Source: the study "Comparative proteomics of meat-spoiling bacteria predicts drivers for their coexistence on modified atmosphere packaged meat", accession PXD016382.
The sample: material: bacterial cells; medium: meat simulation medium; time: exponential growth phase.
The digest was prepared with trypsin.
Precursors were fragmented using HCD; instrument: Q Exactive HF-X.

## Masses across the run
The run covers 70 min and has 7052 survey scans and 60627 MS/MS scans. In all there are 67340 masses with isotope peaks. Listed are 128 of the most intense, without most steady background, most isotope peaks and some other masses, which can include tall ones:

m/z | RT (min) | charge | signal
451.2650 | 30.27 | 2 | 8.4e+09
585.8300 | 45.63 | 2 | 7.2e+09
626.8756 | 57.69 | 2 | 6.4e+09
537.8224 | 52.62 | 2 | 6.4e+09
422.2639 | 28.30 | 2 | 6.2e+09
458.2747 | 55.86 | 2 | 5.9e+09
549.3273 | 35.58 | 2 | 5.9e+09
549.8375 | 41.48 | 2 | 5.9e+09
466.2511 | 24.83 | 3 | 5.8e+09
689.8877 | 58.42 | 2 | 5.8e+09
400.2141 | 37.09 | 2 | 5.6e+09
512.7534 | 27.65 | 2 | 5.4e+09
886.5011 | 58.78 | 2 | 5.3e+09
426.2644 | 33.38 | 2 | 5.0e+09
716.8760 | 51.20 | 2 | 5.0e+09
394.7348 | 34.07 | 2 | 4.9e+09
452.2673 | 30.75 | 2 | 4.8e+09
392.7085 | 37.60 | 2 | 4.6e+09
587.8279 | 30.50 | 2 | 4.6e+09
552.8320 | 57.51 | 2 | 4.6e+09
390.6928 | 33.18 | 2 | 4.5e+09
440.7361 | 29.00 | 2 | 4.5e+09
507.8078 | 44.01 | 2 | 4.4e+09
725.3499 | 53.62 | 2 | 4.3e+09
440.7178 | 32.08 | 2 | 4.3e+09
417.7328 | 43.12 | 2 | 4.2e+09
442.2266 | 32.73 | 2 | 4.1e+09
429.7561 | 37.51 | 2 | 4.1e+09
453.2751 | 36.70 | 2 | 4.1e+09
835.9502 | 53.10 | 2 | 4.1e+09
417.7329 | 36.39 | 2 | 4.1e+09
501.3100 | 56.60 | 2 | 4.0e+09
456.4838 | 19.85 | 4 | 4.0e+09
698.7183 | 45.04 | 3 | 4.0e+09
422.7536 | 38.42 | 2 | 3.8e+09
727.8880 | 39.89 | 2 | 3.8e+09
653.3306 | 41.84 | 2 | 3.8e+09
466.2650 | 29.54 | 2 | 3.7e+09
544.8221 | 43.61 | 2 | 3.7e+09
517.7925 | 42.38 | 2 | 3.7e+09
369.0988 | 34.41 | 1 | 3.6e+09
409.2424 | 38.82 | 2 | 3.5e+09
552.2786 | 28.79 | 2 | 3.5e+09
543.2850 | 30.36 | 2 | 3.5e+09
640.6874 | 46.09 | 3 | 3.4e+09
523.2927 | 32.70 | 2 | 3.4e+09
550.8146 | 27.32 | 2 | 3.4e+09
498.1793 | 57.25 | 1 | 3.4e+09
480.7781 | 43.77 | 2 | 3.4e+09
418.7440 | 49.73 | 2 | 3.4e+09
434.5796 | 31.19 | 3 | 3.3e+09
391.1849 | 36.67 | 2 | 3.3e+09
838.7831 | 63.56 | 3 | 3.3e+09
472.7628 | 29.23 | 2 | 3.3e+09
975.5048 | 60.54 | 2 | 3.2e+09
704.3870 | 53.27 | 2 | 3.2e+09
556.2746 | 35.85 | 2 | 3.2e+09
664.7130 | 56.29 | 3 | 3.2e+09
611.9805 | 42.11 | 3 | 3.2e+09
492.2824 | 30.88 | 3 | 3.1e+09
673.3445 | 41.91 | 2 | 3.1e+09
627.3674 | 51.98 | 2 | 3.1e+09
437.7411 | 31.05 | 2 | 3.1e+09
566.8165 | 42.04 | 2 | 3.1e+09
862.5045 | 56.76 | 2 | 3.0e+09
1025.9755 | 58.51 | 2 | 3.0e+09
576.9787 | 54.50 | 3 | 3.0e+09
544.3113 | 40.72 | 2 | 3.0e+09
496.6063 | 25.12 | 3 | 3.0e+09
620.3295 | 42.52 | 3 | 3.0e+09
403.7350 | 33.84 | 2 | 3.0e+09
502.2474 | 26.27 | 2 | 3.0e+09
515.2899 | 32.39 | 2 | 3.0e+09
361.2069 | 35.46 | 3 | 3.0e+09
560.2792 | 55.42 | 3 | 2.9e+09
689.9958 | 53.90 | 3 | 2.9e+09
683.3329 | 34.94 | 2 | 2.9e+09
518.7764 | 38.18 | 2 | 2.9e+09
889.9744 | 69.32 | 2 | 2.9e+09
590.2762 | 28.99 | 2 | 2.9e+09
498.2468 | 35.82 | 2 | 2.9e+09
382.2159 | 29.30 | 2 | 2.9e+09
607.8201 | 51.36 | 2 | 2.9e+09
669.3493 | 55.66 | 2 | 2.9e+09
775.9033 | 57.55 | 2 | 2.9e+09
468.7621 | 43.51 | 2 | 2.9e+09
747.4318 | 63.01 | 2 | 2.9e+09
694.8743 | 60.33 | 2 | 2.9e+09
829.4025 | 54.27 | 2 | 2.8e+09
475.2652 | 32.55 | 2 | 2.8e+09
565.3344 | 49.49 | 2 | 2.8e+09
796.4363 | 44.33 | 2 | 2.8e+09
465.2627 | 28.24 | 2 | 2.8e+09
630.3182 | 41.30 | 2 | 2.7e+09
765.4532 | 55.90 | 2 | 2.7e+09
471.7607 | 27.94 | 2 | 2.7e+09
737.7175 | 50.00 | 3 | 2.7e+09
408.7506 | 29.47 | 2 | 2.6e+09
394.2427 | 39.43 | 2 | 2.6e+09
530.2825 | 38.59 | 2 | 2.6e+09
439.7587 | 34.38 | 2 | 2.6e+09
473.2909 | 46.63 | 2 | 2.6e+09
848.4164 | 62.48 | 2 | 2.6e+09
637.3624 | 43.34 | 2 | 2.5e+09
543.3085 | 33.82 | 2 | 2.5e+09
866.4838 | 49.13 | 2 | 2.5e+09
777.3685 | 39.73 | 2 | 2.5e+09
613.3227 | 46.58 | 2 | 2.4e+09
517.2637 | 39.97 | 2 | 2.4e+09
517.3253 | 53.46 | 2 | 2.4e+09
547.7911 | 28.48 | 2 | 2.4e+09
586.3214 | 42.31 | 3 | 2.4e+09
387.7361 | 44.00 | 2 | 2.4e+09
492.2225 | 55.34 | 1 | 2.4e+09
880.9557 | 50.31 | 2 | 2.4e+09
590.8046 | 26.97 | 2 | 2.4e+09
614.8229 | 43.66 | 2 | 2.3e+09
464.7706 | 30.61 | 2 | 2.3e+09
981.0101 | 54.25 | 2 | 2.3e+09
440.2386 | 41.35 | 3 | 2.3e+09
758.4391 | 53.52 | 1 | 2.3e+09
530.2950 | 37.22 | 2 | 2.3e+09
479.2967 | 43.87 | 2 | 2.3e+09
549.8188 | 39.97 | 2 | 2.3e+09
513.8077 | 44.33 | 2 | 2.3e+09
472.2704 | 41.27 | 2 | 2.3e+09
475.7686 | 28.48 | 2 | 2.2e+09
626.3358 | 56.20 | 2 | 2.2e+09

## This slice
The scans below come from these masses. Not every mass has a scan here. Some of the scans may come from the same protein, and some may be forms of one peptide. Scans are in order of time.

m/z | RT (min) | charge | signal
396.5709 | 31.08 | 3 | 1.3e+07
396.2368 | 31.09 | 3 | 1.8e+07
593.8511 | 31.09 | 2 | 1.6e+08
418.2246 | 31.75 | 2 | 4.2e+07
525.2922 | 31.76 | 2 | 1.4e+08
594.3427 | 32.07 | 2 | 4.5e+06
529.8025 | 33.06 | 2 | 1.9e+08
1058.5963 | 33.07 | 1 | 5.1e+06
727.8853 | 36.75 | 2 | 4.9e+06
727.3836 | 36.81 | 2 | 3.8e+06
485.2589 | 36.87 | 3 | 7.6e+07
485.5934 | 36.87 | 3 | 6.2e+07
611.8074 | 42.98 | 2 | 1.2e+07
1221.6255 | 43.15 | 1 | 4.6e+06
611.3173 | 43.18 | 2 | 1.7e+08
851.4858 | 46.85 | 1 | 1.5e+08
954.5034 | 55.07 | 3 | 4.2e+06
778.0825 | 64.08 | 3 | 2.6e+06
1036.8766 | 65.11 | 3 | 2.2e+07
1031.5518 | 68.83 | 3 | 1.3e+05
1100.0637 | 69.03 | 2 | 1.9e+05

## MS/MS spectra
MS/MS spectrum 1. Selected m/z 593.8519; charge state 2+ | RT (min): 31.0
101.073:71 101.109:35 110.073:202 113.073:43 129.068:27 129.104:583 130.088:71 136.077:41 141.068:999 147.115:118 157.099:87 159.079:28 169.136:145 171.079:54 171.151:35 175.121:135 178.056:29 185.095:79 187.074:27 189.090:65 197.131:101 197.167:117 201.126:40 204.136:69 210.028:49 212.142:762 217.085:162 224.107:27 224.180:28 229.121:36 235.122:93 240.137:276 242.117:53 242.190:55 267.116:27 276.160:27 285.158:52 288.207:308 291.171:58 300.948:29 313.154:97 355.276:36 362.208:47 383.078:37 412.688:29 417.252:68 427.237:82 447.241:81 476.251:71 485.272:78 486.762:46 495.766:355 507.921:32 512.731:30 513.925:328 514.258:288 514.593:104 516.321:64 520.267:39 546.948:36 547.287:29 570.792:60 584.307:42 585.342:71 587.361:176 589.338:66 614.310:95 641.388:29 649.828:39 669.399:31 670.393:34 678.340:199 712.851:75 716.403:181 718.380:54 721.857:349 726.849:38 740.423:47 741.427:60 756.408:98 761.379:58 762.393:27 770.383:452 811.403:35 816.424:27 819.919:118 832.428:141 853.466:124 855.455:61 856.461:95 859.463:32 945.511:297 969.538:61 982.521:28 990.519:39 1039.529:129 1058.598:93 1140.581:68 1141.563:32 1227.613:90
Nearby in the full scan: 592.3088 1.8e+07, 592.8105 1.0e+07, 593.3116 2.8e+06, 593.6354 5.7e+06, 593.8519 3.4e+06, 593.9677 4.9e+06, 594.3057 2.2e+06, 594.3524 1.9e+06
Peptide call: KIINEINASGK
ID confidence: 0.90
Source protein: ArgE/DapE family deacylase (KII88_01210, A0AB35FXL8)
Fragment ions: 101.109 = a1 | 129.104 = y1-H2O | 130.088 = y1-NH3 | 147.115 = y1 | 204.136 = y2 | 224.180 = b2-H2O | 242.190 = b2 | 291.171 = y3 | 355.276 = b3 | 362.208 = y4 | 476.251 = y5 | 585.342 = p-NH3++ | 589.338 = y6 | 718.380 = y7 | 832.428 = y8 | 945.511 = y9 | 1058.598 = y10

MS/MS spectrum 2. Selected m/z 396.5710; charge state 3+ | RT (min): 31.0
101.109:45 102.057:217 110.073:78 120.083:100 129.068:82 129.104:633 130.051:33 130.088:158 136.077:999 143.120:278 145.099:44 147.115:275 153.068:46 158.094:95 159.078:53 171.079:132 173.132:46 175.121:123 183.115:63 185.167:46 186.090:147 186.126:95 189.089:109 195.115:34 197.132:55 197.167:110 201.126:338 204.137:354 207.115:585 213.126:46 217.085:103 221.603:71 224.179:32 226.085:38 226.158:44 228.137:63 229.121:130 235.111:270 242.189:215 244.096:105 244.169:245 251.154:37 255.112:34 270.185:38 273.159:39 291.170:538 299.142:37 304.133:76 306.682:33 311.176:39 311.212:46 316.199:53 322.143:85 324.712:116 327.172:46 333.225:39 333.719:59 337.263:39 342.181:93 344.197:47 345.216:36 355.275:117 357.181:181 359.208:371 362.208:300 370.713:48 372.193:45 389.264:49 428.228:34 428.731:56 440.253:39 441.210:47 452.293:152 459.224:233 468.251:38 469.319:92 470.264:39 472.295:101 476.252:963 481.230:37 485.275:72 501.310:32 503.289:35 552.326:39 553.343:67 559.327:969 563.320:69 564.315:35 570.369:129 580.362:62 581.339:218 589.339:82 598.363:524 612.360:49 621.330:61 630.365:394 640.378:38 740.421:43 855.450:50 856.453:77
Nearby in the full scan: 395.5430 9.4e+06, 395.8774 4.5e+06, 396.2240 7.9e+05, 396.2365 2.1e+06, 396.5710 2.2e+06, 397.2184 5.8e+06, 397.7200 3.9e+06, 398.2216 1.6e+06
Peptide call: KIINEINASGK as its M+1 isotope
ID confidence: 0.99
Source protein: ArgE/DapE family deacylase (KII88_01210, A0AB35FXL8)
Fragment ions: 101.109 = a1 | 102.057 = Imm-E | 129.104 = y1-H2O | 130.088 = y1-NH3 | 147.115 = y1 | 186.126 = y2-H2O | 204.137 = y2 | 224.179 = b2-H2O | 226.158 = b4-H2O++ | 242.189 = b2 | 273.159 = y3-H2O | 291.170 = y3 | 337.263 = b3-H2O | 344.197 = y4-H2O | 355.275 = b3 | 357.181 = int(INE) | 362.208 = y4 | 440.253 = b8-NH3++ | 452.293 = b4-NH3 | 459.224 = y5-NH3 | 469.319 = b4 | 470.264 = int(IINE) | 476.252 = y5 | 570.369 = a5 | 581.339 = b5-NH3 | 589.339 = y6 | 598.363 = b5

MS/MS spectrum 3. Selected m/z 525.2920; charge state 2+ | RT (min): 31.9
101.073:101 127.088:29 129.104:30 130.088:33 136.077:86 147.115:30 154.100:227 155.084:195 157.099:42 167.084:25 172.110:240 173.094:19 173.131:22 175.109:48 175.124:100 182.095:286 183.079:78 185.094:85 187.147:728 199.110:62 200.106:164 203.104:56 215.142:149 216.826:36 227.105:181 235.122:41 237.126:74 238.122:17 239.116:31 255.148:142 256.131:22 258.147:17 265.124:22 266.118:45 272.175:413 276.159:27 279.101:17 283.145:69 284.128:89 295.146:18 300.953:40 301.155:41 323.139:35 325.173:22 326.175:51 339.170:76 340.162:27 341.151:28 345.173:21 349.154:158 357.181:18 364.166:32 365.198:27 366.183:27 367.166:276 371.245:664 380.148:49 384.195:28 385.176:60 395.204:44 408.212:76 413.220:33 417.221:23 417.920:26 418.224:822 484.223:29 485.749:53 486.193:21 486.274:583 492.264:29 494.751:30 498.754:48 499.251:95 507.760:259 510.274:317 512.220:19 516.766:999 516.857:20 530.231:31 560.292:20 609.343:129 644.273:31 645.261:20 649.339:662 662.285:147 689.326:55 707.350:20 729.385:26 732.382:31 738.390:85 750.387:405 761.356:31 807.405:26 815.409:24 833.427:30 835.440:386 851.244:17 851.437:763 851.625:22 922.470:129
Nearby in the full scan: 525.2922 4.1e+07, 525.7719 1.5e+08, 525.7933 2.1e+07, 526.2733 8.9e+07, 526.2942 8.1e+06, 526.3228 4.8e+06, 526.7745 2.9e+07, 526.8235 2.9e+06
Peptide call: TIPEVPHEK
ID confidence: 0.99
Source protein: ArgE/DapE family deacylase (KII88_01210, A0AB35FXL8)
Fragment ions: 129.104 = y1-H2O | 130.088 = y1-NH3 | 147.115 = y1 | 187.147 = a2 | 215.142 = b2 | 258.147 = y2-H2O | 276.159 = y2 | 326.175 = int(PEV) | 364.166 = int(PHE) | 413.220 = y3 | 418.224 = y7++ | 492.264 = y4-H2O | 510.274 = y4 | 560.292 = int(PEVPH) | 609.343 = y5 | 738.390 = y6 | 835.440 = y7
Apparently also in the isolation window: QATTYDVPR (2+, m/z 525.77): 200.106 = b2 | 272.175 = y2 | 301.155 = b3 | 371.245 = y3 | 486.274 = y4 | 649.339 = y5 | 750.387 = y6 | 851.437 = y7 | 922.470 = y8

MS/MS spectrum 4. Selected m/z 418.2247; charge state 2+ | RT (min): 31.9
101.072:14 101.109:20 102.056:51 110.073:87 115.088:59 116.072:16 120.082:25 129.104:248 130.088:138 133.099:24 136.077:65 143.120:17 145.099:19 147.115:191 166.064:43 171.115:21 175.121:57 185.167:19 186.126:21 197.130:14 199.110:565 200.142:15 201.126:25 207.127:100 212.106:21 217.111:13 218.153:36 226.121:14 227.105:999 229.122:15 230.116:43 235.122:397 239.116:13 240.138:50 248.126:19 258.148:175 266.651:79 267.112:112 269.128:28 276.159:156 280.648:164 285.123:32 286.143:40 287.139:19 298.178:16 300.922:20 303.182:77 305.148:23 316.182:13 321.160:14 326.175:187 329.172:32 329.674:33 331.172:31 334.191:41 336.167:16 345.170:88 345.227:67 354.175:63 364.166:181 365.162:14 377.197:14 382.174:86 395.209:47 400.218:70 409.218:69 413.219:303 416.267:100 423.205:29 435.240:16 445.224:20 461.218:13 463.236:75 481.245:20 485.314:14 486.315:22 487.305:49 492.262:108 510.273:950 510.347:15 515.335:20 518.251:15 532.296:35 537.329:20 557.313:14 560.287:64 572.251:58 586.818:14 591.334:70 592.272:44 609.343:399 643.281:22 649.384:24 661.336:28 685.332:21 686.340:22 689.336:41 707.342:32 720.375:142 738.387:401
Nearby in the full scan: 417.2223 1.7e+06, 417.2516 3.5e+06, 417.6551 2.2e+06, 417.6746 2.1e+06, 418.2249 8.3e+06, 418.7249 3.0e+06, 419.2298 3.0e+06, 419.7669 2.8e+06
Relative to scan 3, this peptide measures about 214.13 Da lighter. The two peak together, so the shorter may have broken off the longer in the ion source. The peaks in common include scan 3's y1, y2, y3, y4, y5 and y6.
Peptide call: PEVPHEK
ID confidence: 0.99
Source protein: ArgE/DapE family deacylase (KII88_01210, A0AB35FXL8)
Fragment ions: 101.109 = Imm-K | 102.056 = Imm-E | 110.073 = Imm-H | 129.104 = y1-H2O | 130.088 = y1-NH3 | 147.115 = y1 | 197.130 = int(VP) | 199.110 = a2 | 201.126 = int(EV-CO) | 207.127 = int(PH-CO) | 227.105 = b2 | 229.122 = int(EV) | 235.122 = int(PH) | 239.116 = int(HE-CO) | 258.148 = y2-H2O | 267.112 = int(HE) | 276.159 = y2 | 280.648 = b5++ | 298.178 = a3 | 326.175 = b3 | 334.191 = int(VPH) | 336.167 = b6-H2O++ | 345.170 = b6++ | 364.166 = int(PHE) | 395.209 = y3-H2O | 409.218 = p-H2O++ | 413.219 = y3 | 463.236 = int(EVPH) | 492.262 = y4-H2O | 510.273 = y4 | 532.296 = a5 | 560.287 = b5 | 591.334 = y5-H2O | 609.343 = y5 | 661.336 = a6 | 689.336 = b6 | 720.375 = y6-H2O | 738.387 = y6

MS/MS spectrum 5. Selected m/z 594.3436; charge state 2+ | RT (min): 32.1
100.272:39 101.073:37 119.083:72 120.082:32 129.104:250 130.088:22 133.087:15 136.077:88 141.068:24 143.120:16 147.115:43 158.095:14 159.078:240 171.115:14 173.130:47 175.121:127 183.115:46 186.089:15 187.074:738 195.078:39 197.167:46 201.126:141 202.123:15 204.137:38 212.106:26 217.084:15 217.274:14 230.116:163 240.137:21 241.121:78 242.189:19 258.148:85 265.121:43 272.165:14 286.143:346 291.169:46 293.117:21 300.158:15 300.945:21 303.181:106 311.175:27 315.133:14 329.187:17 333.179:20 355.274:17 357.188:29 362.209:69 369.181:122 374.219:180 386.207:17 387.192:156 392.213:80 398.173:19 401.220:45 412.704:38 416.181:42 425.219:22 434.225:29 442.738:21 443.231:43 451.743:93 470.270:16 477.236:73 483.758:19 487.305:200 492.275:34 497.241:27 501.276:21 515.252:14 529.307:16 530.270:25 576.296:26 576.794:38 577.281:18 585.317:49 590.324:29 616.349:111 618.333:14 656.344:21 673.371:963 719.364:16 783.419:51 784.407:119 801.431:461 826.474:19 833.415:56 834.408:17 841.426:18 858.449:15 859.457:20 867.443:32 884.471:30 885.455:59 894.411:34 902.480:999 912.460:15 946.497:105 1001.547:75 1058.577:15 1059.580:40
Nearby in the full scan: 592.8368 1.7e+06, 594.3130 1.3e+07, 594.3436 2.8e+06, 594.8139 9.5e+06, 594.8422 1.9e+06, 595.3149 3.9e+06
Against scan 1, this peptide measures about 0.98 Da heavier. The peaks in common include scan 1's b2, b3, y1, y2, y3 and y4. Shifted by that mass: scan 1's y5 to 477.236, y6 to 590.324, y7 to 719.364, y8 to 833.415, y9 to 946.497.
Peptide call: KIINEIN(deam)ASGK
ID confidence: 0.90
Source protein: ArgE/DapE family deacylase (KII88_01210, A0AB35FXL8)
Fragment ions: 129.104 = y1-H2O | 130.088 = y1-NH3 | 147.115 = y1 | 204.137 = y2 | 230.116 = y5-H2O++ | 242.189 = b2 | 291.169 = y3 | 355.274 = b3 | 362.209 = y4 | 477.236 = y5 | 590.324 = y6 | 719.364 = y7 | 826.474 = b7 | 833.415 = y8 | 946.497 = y9 | 1059.580 = y10

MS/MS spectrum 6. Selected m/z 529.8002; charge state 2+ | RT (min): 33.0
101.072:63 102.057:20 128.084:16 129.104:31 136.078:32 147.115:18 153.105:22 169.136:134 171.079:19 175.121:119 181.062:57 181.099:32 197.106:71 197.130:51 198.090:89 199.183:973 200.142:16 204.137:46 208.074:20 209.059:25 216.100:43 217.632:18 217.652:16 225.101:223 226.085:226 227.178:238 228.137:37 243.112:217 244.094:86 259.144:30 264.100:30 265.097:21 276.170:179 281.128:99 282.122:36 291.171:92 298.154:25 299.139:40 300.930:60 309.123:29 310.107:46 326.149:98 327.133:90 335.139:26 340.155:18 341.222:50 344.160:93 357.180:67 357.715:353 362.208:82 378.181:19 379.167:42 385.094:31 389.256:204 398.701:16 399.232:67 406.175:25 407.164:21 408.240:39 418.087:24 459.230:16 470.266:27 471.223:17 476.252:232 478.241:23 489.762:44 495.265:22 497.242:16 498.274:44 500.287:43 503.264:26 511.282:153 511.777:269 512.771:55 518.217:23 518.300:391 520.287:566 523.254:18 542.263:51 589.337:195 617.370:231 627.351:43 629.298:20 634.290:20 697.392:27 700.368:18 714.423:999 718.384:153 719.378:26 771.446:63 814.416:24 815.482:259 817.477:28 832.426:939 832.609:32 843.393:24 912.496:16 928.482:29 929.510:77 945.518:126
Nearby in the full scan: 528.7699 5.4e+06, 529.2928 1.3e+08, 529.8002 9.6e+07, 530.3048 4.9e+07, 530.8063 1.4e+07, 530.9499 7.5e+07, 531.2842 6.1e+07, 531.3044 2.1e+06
Compared with scan 1, the neutral mass is about 128.10 Da lighter. Shared peaks include scan 1's y2, y3, y4, y5, y6, y7, y8 and y9. Moved by the same mass: scan 1's b3 to 227.178 (b2 here).
Peptide call: IINEINASGK
ID confidence: 0.99
Source protein: ArgE/DapE family deacylase (KII88_01210, A0AB35FXL8)
Fragment ions: 102.057 = Imm-E | 129.104 = y1-H2O | 147.115 = y1 | 198.090 = int(ASG-H2O) | 199.183 = a2 | 204.137 = y2 | 216.100 = int(ASG) | 227.178 = b2 | 291.171 = y3 | 341.222 = b3 | 357.180 = int(INE) | 362.208 = y4 | 470.266 = b4 | 471.223 = int(NEIN) | 476.252 = y5 | 589.337 = y6 | 697.392 = b6 | 700.368 = y7-H2O | 718.384 = y7 | 814.416 = y8-H2O | 832.426 = y8 | 912.496 = b9 | 928.482 = y9-NH3 | 945.518 = y9
Apparently also in the isolation window: QNTPVEITR (2+, m/z 529.29): 175.121 = y1 | 243.112 = b2 | 276.170 = y2 | 344.160 = b3 | 389.256 = y3 | 518.300 = y4 | 617.370 = y5 | 714.423 = y6 | 929.510 = y8

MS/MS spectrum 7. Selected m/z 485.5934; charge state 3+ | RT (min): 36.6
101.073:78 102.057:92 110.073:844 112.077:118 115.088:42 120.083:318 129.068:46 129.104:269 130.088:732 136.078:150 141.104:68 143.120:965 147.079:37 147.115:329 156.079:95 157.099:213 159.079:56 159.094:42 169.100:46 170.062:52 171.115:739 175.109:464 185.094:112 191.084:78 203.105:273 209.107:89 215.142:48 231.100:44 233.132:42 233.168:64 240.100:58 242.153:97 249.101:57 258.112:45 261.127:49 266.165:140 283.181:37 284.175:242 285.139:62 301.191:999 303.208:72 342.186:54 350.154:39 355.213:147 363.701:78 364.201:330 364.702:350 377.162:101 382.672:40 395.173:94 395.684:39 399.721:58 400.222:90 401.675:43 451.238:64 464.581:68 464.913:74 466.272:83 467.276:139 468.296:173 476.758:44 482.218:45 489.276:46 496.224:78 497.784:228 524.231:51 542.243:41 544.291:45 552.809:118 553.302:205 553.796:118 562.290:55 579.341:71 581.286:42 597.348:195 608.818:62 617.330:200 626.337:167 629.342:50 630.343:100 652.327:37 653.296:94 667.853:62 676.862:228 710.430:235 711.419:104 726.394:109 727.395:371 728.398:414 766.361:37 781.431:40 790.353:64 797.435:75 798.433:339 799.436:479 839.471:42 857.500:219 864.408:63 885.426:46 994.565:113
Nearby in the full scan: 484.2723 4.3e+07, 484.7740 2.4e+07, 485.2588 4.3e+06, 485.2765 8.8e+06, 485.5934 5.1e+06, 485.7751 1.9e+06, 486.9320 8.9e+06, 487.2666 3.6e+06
Peptide call: TTEQHFLEIAHK as its M+1 isotope
ID confidence: 0.99
Source protein: ArgE/DapE family deacylase (KII88_01210, A0AB35FXL8)
Fragment ions: 101.073 = Imm-Q | 102.057 = Imm-E | 110.073 = Imm-H | 120.083 = Imm-F | 129.104 = y1-H2O | 130.088 = y1-NH3 | 147.115 = y1 | 175.109 = a2 | 185.094 = b2-H2O | 203.105 = b2 | 266.165 = y2-H2O | 284.175 = y2 | 355.213 = y3 | 377.162 = int(EQH-H2O) | 395.173 = int(EQH) | 451.238 = int(EIAH) | 468.296 = y4 | 489.276 = y8-NH3++ | 496.224 = int(TEQH) | 497.784 = y8++ | 542.243 = int(EQHF) | 552.809 = y9-H2O++ | 553.302 = y9-NH3++ | 597.348 = y5 | 617.330 = y10-H2O++ | 626.337 = y10++ | 667.853 = y11-H2O++ | 676.862 = y11++ | 710.430 = y6 | 857.500 = y7 | 994.565 = y8

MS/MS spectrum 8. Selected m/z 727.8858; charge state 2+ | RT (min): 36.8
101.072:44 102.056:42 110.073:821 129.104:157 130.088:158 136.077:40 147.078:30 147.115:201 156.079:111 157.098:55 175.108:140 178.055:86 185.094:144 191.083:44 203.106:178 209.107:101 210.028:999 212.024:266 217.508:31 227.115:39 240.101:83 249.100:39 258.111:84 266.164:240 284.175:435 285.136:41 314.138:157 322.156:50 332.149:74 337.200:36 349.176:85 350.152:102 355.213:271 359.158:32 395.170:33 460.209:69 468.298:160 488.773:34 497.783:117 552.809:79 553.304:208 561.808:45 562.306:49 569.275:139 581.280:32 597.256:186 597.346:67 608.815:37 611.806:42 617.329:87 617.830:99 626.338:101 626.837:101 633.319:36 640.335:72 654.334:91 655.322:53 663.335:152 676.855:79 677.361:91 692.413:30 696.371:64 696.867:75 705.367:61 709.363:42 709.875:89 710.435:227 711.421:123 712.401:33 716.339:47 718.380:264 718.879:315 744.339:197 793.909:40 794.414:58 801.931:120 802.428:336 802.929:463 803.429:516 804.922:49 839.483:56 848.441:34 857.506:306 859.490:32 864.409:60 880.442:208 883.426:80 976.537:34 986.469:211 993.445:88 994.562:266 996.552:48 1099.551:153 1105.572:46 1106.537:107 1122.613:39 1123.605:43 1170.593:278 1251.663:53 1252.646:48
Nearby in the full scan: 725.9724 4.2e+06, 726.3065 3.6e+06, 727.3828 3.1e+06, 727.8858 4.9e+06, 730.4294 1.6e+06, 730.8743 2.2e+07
Peptide call: TTEQHFLEIAHK as its M+1 isotope
ID confidence: 0.99
Source protein: ArgE/DapE family deacylase (KII88_01210, A0AB35FXL8)
Fragment ions: 101.072 = Imm-Q | 102.056 = Imm-E | 110.073 = Imm-H | 129.104 = y1-H2O | 130.088 = y1-NH3 | 147.115 = y1 | 175.108 = a2 | 185.094 = b2-H2O | 203.106 = b2 | 209.107 = int(AH) | 240.101 = int(EQ-H2O) | 258.111 = int(EQ) | 266.164 = y2-H2O | 284.175 = y2 | 285.136 = int(HF) | 314.138 = b3-H2O | 332.149 = b3 | 337.200 = y3-H2O | 355.213 = y3 | 359.158 = int(TEQ) | 395.170 = int(EQH) | 460.209 = b4 | 468.298 = y4 | 488.773 = y8-H2O++ | 497.783 = y8++ | 552.809 = y9-H2O++ | 553.304 = y9-NH3++ | 561.808 = y9++ | 562.306 = y9++ M+1 | 597.346 = y5 | 617.329 = y10-H2O++ | 617.830 = y10-NH3++ | 626.338 = y10++ | 626.837 = y10++ M+1 | 654.334 = b11++ | 676.855 = y11++ | 677.361 = y11++ M+1 | 692.413 = y6-H2O | 710.435 = y6 | 718.380 = p-H2O++ | 718.879 = p-NH3++ | 744.339 = b6 | 839.483 = y7-H2O | 857.506 = y7 | 976.537 = y8-H2O | 986.469 = b8 | 994.562 = y8 | 1099.551 = b9 | 1122.613 = y9 | 1170.593 = b10 | 1251.663 = y10

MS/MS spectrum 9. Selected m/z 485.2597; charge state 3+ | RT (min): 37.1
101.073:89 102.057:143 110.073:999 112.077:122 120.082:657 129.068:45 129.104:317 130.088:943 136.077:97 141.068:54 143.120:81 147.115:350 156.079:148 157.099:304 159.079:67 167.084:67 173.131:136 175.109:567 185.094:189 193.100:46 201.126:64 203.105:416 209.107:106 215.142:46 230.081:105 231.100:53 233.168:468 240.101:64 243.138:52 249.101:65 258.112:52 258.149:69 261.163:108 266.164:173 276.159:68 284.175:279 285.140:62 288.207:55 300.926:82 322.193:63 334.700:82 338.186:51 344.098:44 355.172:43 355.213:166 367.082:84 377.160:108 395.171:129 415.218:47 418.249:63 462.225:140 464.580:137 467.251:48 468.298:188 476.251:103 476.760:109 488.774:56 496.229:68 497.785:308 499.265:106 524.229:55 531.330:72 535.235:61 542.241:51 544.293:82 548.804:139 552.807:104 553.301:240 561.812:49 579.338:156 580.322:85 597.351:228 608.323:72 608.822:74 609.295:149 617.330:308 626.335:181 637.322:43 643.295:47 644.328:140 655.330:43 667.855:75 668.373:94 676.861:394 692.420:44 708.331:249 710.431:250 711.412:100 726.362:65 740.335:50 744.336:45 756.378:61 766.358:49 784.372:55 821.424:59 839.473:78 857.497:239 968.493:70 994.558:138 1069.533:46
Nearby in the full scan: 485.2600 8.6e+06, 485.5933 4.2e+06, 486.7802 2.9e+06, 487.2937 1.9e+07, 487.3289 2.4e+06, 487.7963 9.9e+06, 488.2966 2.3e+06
Peptide call: TTEQHFLEIAHK
ID confidence: 0.99
Source protein: ArgE/DapE family deacylase (KII88_01210, A0AB35FXL8)
Fragment ions: 101.073 = Imm-Q | 102.057 = Imm-E | 110.073 = Imm-H | 120.082 = Imm-F | 129.104 = y1-H2O | 130.088 = y1-NH3 | 147.115 = y1 | 175.109 = a2 | 185.094 = b2-H2O | 203.105 = b2 | 209.107 = int(AH) | 215.142 = int(LE-CO) | 231.100 = int(TE) | 233.168 = int(FL-CO) | 240.101 = int(EQ-H2O) | 243.138 = int(LE) | 258.112 = int(EQ) | 261.163 = int(FL) | 266.164 = y2-H2O | 284.175 = y2 | 285.140 = int(HF) | 322.193 = int(IAH) | 338.186 = y3-NH3 | 355.213 = y3 | 377.160 = int(EQH-H2O) | 395.171 = int(EQH) | 468.298 = y4 | 488.774 = y8-H2O++ | 497.785 = y8++ | 542.241 = int(EQHF) | 552.807 = y9-H2O++ | 553.301 = y9-NH3++ | 561.812 = y9++ | 579.338 = y5-H2O | 617.330 = y10-H2O++ | 626.335 = y10++ | 667.855 = y11-H2O++ | 676.861 = y11++ | 692.420 = y6-H2O | 710.431 = y6 | 744.336 = b6 | 857.497 = y7 | 994.558 = y8

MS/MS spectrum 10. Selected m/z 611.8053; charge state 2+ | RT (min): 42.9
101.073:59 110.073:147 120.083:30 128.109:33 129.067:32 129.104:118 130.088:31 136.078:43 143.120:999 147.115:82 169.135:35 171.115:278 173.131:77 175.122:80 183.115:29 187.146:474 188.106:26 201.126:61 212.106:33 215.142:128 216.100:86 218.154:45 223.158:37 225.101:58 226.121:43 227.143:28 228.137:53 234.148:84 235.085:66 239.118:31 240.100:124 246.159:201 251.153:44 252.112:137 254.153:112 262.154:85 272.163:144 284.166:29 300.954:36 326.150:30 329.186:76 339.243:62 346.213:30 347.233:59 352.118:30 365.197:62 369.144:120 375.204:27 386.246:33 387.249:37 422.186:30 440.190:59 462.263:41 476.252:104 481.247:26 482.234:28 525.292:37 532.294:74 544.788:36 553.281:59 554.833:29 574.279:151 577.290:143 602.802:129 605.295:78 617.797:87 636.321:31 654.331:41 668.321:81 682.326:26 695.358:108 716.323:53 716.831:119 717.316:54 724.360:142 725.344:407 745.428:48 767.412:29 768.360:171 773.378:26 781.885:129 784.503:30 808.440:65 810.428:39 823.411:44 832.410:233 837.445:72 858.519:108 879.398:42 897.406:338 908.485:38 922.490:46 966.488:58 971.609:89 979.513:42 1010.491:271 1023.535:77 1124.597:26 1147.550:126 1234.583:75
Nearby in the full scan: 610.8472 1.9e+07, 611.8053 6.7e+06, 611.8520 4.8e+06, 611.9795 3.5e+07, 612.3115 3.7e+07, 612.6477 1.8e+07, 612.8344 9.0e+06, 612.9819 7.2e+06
Peptide call: QQELFN(deam)DISK
ID confidence: 0.90
Source protein: ArgE/DapE family deacylase (KII88_01210, A0AB35FXL8)
Fragment ions: 101.073 = a1 | 120.083 = Imm-F | 129.104 = y1-H2O | 130.088 = y1-NH3 | 147.115 = y1 | 234.148 = y2 | 239.118 = b2-H2O | 240.100 = b2-NH3 | 347.233 = y3 | 369.144 = b3-NH3 | 462.263 = y4 | 481.247 = b4-H2O | 482.234 = b4-NH3 | 577.290 = y5 | 602.802 = p-H2O++ | 724.360 = y6 | 837.445 = y7 | 966.488 = y8

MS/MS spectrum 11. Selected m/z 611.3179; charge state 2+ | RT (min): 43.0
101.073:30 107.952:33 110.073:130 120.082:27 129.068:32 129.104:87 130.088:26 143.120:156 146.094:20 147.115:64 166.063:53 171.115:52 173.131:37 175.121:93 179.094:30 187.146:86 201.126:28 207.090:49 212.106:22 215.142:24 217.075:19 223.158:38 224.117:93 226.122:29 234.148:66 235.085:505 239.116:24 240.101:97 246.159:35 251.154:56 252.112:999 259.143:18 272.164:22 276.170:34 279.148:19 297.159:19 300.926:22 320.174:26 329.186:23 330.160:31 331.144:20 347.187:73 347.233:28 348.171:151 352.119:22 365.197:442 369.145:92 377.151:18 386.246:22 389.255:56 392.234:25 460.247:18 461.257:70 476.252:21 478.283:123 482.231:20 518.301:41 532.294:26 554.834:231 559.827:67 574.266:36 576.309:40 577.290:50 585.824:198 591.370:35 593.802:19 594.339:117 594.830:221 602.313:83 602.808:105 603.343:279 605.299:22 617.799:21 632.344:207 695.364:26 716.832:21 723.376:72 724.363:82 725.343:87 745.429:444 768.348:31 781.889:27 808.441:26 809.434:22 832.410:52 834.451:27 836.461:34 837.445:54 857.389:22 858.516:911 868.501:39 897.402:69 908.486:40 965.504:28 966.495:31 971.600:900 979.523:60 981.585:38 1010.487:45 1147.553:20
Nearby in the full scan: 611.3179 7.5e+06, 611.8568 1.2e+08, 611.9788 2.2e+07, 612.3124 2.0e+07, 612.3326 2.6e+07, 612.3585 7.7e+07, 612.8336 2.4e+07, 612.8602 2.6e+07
Against scan 10, the neutral mass is about 0.97 Da lighter. Recurring here: scan 10's y1, y2 and y3. Moved by the same mass: scan 10's y5 to 576.309, y6 to 723.376, y7 to 836.461, y8 to 965.504.
Peptide call: QQELFNDISK
ID confidence: 0.90
Source protein: ArgE/DapE family deacylase (KII88_01210, A0AB35FXL8)
Fragment ions: 101.073 = a1 | 120.082 = Imm-F | 129.104 = y1-H2O | 130.088 = y1-NH3 | 147.115 = y1 | 234.148 = y2 | 239.116 = b2-H2O | 240.101 = b2-NH3 | 347.233 = y3 | 369.145 = b3-NH3 | 482.231 = b4-NH3 | 576.309 = y5 | 602.313 = p-H2O++ | 602.808 = p-NH3++ | 723.376 = y6 | 836.461 = y7 | 857.389 = b7-H2O | 965.504 = y8
Apparently also in the isolation window: GITINTSHIEYETEAR (3+, m/z 611.98): 171.115 = b2 | 175.121 = y1 | 246.159 = y2 | 272.164 = b3 | 476.252 = y4 | 605.299 = y5 | 897.402 = y7 | 1010.487 = y8 | 1147.553 = y9

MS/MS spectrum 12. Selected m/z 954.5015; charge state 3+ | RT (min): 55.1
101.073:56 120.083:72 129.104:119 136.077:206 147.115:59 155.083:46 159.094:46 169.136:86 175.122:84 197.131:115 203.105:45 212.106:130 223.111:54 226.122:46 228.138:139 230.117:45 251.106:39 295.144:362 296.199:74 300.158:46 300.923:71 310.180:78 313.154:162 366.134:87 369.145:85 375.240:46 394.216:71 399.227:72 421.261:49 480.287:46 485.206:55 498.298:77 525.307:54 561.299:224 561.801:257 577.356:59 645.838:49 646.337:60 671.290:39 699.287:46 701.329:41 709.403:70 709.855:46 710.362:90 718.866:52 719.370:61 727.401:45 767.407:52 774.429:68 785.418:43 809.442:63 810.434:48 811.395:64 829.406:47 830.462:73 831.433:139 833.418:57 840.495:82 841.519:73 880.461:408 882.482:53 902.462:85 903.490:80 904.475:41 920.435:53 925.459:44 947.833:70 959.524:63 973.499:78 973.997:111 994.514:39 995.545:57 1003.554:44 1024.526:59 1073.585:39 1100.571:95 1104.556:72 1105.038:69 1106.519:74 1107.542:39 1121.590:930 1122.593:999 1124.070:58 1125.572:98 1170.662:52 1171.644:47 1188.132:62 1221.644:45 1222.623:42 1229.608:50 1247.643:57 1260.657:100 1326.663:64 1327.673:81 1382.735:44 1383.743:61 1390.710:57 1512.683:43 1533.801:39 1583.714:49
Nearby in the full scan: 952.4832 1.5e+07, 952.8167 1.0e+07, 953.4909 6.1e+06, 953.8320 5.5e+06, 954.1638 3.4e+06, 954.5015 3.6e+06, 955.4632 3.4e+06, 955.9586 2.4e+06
Peptide call: TTPVVTQIDGGEQPN(deam)TVPGSATMGVFVR as its M+2 isotope
ID confidence: 0.65
Alternatives: TTPVVTQIDGGEQPNTVPGSATMGVFVR as its M+3 isotope 0.25
Source protein: ArgE/DapE family deacylase (KII88_01210, A0AB35FXL8)
Fragment ions (top candidate): 101.073 = Imm-Q | 120.083 = Imm-F | 175.122 = y1 | 203.105 = b2 | 296.199 = int(PVV) | 300.158 = b3 | 313.154 = int(PGSA) | 399.227 = b4 | 421.261 = y3 | 480.287 = b5-H2O | 498.298 = b5 | 525.307 = int(PVVTQ) | 561.299 = y11++ | 561.801 = y11++ M+1 | 577.356 = y5 | 709.403 = b7-H2O | 709.855 = y14-H2O++ | 710.362 = b7-NH3 | 718.866 = y14++ | 719.370 = y14++ M+1 | 727.401 = b7 | 767.407 = y15++ | 809.442 = y7 | 831.433 = y16++ | 840.495 = b8 | 880.461 = y8 | 947.833 = p-H2O+++ | 994.514 = b10-H2O | 1024.526 = y10 | 1104.556 = y11-NH3 | 1121.590 = y11 | 1122.593 = y11 M+1 | 1222.623 = y24-NH3++ | 1326.663 = b13 | 1327.673 = b13 M+1 | 1533.801 = y15

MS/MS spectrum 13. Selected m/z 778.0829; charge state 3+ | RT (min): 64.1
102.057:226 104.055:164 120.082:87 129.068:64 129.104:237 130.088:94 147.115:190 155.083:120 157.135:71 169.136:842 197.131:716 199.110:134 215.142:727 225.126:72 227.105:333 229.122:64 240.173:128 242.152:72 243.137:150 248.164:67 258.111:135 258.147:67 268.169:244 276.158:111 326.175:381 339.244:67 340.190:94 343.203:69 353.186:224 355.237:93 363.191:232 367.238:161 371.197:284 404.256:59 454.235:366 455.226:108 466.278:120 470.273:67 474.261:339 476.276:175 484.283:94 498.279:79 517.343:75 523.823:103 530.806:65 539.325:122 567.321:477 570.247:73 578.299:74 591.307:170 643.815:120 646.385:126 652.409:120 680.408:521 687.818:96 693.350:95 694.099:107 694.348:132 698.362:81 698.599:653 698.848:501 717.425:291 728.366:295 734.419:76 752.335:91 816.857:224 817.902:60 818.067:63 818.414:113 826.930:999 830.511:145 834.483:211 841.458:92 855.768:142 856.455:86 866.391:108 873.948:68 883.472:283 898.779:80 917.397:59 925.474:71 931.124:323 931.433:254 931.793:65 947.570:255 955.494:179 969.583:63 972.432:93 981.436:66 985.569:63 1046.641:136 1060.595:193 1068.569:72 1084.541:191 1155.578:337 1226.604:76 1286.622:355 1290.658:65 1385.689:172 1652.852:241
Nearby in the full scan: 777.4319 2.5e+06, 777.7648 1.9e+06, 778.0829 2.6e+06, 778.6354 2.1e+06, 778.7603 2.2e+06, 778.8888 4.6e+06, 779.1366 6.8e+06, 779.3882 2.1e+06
Peptide call: PVEQLLPGIVMAENIHDISEK
ID confidence: 0.90
Source protein: ArgE/DapE family deacylase (KII88_01210, A0AB35FXL8)
Fragment ions: 102.057 = Imm-E | 104.055 = Imm-M | 129.104 = y1-H2O | 130.088 = y1-NH3 | 147.115 = y1 | 155.083 = int(PG) | 169.136 = a2 | 197.131 = b2 | 229.122 = int(VE) | 242.152 = int(QL) | 258.111 = int(EQ) | 258.147 = y2-H2O | 268.169 = int(LPG) | 276.158 = y2 | 326.175 = b3 | 353.186 = int(EQL-H2O) | 355.237 = int(QLL) | 363.191 = y3 | 367.238 = int(PGIV) | 371.197 = int(EQL) | 454.235 = b4 | 476.276 = y4 | 484.283 = int(EQLL) | 498.279 = int(PGIVM) | 539.325 = a5 | 567.321 = b5 | 578.299 = y10++ | 591.307 = y5 | 643.815 = y11++ | 652.409 = a6 | 680.408 = b6 | 693.350 = y12++ | 728.366 = y6 | 818.414 = y15-NH3++ | 826.930 = y15++ | 834.483 = b8 | 841.458 = y7 | 883.472 = y16++ | 947.570 = b9 | 955.494 = y8 | 1046.641 = b10 | 1068.569 = y19++ | 1084.541 = y9 | 1155.578 = y10 | 1286.622 = y11 | 1385.689 = y12 | 1652.852 = y15

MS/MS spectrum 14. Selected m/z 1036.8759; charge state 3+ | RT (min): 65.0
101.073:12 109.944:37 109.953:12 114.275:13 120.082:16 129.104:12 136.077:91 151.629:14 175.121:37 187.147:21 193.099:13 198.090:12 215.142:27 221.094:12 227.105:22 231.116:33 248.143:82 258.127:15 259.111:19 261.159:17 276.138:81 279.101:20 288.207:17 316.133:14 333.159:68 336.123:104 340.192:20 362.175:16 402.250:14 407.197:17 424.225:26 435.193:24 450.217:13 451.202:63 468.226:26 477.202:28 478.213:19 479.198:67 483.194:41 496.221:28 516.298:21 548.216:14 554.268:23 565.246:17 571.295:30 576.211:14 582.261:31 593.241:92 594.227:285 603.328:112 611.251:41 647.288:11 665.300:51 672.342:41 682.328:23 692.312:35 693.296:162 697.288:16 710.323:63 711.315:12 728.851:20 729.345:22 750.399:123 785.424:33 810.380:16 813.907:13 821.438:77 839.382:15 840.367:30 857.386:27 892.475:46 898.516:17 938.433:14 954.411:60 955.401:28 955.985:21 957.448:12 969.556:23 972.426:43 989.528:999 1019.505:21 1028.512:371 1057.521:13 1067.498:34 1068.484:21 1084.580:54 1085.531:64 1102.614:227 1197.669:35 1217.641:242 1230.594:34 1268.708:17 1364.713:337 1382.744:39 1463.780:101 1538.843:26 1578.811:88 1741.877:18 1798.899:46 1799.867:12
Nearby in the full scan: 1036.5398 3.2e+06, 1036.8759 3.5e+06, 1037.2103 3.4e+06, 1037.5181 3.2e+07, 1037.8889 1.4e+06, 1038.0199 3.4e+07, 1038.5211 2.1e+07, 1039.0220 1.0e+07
Peptide call: ITSQGITAHSSM(ox)PELGVNAIDALLTFYNK as its M+1 isotope
ID confidence: 0.98
Source protein: ArgE/DapE family deacylase (KII88_01210, A0AB35FXL8)
Fragment ions: 101.073 = Imm-Q | 120.082 = Imm-F | 129.104 = y1-H2O | 136.077 = Imm-Y | 187.147 = a2 | 215.142 = b2 | 261.159 = y2 | 407.197 = y3-NH3 | 424.225 = y3 | 554.268 = y4-NH3 | 571.295 = y4 | 672.342 = y5 | 728.851 = b14++ | 785.424 = y6 | 813.907 = b16++ | 898.516 = y7 | 955.985 = b19++ | 969.556 = y8 | 1084.580 = y9 | 1197.669 = y10 | 1230.594 = b12 | 1268.708 = y11 | 1382.744 = y12 | 1538.843 = y14

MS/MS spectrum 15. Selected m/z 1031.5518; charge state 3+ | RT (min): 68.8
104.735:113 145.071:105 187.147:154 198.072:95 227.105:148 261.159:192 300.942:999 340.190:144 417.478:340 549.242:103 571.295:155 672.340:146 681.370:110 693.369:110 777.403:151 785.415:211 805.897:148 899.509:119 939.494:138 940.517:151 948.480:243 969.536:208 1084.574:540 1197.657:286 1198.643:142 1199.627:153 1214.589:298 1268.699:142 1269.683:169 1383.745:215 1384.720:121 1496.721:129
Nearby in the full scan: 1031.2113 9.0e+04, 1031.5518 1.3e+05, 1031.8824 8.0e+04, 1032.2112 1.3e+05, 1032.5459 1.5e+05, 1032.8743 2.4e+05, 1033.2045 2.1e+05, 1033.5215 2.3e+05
Peptide call: ITSQGITAHSSMPELGVNAIDALLTFYNK as its M+1 isotope
ID confidence: 0.80
Alternatives: ITSQGITAHSSMPELGVN(deam)AIDALLTFYNK 0.10
Source protein: ArgE/DapE family deacylase (KII88_01210, A0AB35FXL8)
Fragment ions (top candidate): 187.147 = a2 | 227.105 = int(PE) | 261.159 = y2 | 340.190 = int(PEL) | 571.295 = y4 | 672.340 = y5 | 777.403 = b15++ | 785.415 = y6 | 805.897 = b16++ | 939.494 = y17++ | 969.536 = y8 | 1084.574 = y9 | 1197.657 = y10 | 1214.589 = b12 | 1268.699 = y11

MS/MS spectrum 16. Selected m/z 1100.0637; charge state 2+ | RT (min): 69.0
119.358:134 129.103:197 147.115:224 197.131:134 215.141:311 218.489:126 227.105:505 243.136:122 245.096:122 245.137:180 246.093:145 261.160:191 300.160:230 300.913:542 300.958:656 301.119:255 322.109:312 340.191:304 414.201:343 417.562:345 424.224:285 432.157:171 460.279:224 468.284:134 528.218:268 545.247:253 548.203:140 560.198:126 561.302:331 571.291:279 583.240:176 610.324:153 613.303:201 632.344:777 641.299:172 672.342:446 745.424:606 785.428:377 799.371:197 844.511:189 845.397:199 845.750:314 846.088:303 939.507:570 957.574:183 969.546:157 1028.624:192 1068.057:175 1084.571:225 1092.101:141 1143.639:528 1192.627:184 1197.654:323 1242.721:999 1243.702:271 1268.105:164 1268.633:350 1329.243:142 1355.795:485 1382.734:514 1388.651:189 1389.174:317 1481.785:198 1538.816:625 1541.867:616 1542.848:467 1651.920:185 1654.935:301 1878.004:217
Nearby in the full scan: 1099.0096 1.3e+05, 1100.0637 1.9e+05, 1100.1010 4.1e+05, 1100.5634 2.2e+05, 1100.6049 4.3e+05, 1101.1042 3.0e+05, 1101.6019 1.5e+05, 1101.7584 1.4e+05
Peptide call: SSM(ox)PELGVNAIDALLTFYNK
ID confidence: 0.99
Source protein: ArgE/DapE family deacylase (KII88_01210, A0AB35FXL8)
Fragment ions: 129.103 = y1-H2O | 147.115 = y1 | 261.160 = y2 | 300.160 = int(ELG) | 322.109 = b3 | 340.191 = int(PEL) | 414.201 = int(NAID) | 424.224 = y3 | 548.203 = b5 | 571.291 = y4 | 610.324 = int(PELGVN) | 672.342 = y5 | 785.428 = y6 | 799.371 = b8-H2O | 939.507 = y17++ | 969.546 = y8 | 1068.057 = p-CH4SO++ | 1084.571 = y9 | 1197.654 = y10 | 1382.734 = y12 | 1481.785 = y13 | 1538.816 = y14 | 1651.920 = y15 | 1878.004 = y17

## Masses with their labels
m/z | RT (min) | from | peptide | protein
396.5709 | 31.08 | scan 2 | KIINEINASGK as its M+1 isotope | ArgE/DapE family deacylase (A0AB35FXL8)
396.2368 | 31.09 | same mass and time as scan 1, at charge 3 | KIINEINASGK | ArgE/DapE family deacylase (A0AB35FXL8)
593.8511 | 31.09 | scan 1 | KIINEINASGK | ArgE/DapE family deacylase (A0AB35FXL8)
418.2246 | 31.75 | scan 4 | PEVPHEK | ArgE/DapE family deacylase (A0AB35FXL8)
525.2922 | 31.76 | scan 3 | TIPEVPHEK | ArgE/DapE family deacylase (A0AB35FXL8)
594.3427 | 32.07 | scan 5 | KIINEIN(deam)ASGK | ArgE/DapE family deacylase (A0AB35FXL8)
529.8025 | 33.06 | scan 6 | IINEINASGK | ArgE/DapE family deacylase (A0AB35FXL8)
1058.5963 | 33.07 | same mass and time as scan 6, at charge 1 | IINEINASGK | ArgE/DapE family deacylase (A0AB35FXL8)
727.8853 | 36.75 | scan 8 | TTEQHFLEIAHK as its M+1 isotope | ArgE/DapE family deacylase (A0AB35FXL8)
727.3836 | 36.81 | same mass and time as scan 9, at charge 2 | TTEQHFLEIAHK | ArgE/DapE family deacylase (A0AB35FXL8)
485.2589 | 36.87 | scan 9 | TTEQHFLEIAHK | ArgE/DapE family deacylase (A0AB35FXL8)
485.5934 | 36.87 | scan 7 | TTEQHFLEIAHK as its M+1 isotope | ArgE/DapE family deacylase (A0AB35FXL8)
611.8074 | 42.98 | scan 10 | QQELFN(deam)DISK | ArgE/DapE family deacylase (A0AB35FXL8)
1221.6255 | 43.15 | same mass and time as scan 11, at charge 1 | QQELFNDISK | ArgE/DapE family deacylase (A0AB35FXL8)
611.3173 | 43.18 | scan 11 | QQELFNDISK | ArgE/DapE family deacylase (A0AB35FXL8)
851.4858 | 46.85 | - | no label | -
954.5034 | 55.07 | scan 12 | TTPVVTQIDGGEQPN(deam)TVPGSATMGVFVR as its M+2 isotope (uncertain) | ArgE/DapE family deacylase (A0AB35FXL8)
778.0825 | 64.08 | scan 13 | PVEQLLPGIVMAENIHDISEK | ArgE/DapE family deacylase (A0AB35FXL8)
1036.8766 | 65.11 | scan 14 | ITSQGITAHSSM(ox)PELGVNAIDALLTFYNK as its M+1 isotope | ArgE/DapE family deacylase (A0AB35FXL8)
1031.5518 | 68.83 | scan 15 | ITSQGITAHSSMPELGVNAIDALLTFYNK as its M+1 isotope (uncertain) | ArgE/DapE family deacylase (A0AB35FXL8)
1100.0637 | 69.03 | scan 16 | SSM(ox)PELGVNAIDALLTFYNK | ArgE/DapE family deacylase (A0AB35FXL8)

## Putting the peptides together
- Scans 1, 2, 3, 4, 5, 6, 7, 8, 9, 10, 11, 12, 13, 14, 15 and 16: 10 peptides of ArgE/DapE family deacylase (KII88_01210, A0AB35FXL8). These scans cover residues 174-194, 197-208, 215-253, 262-298 and 305-315 of its 414 residues.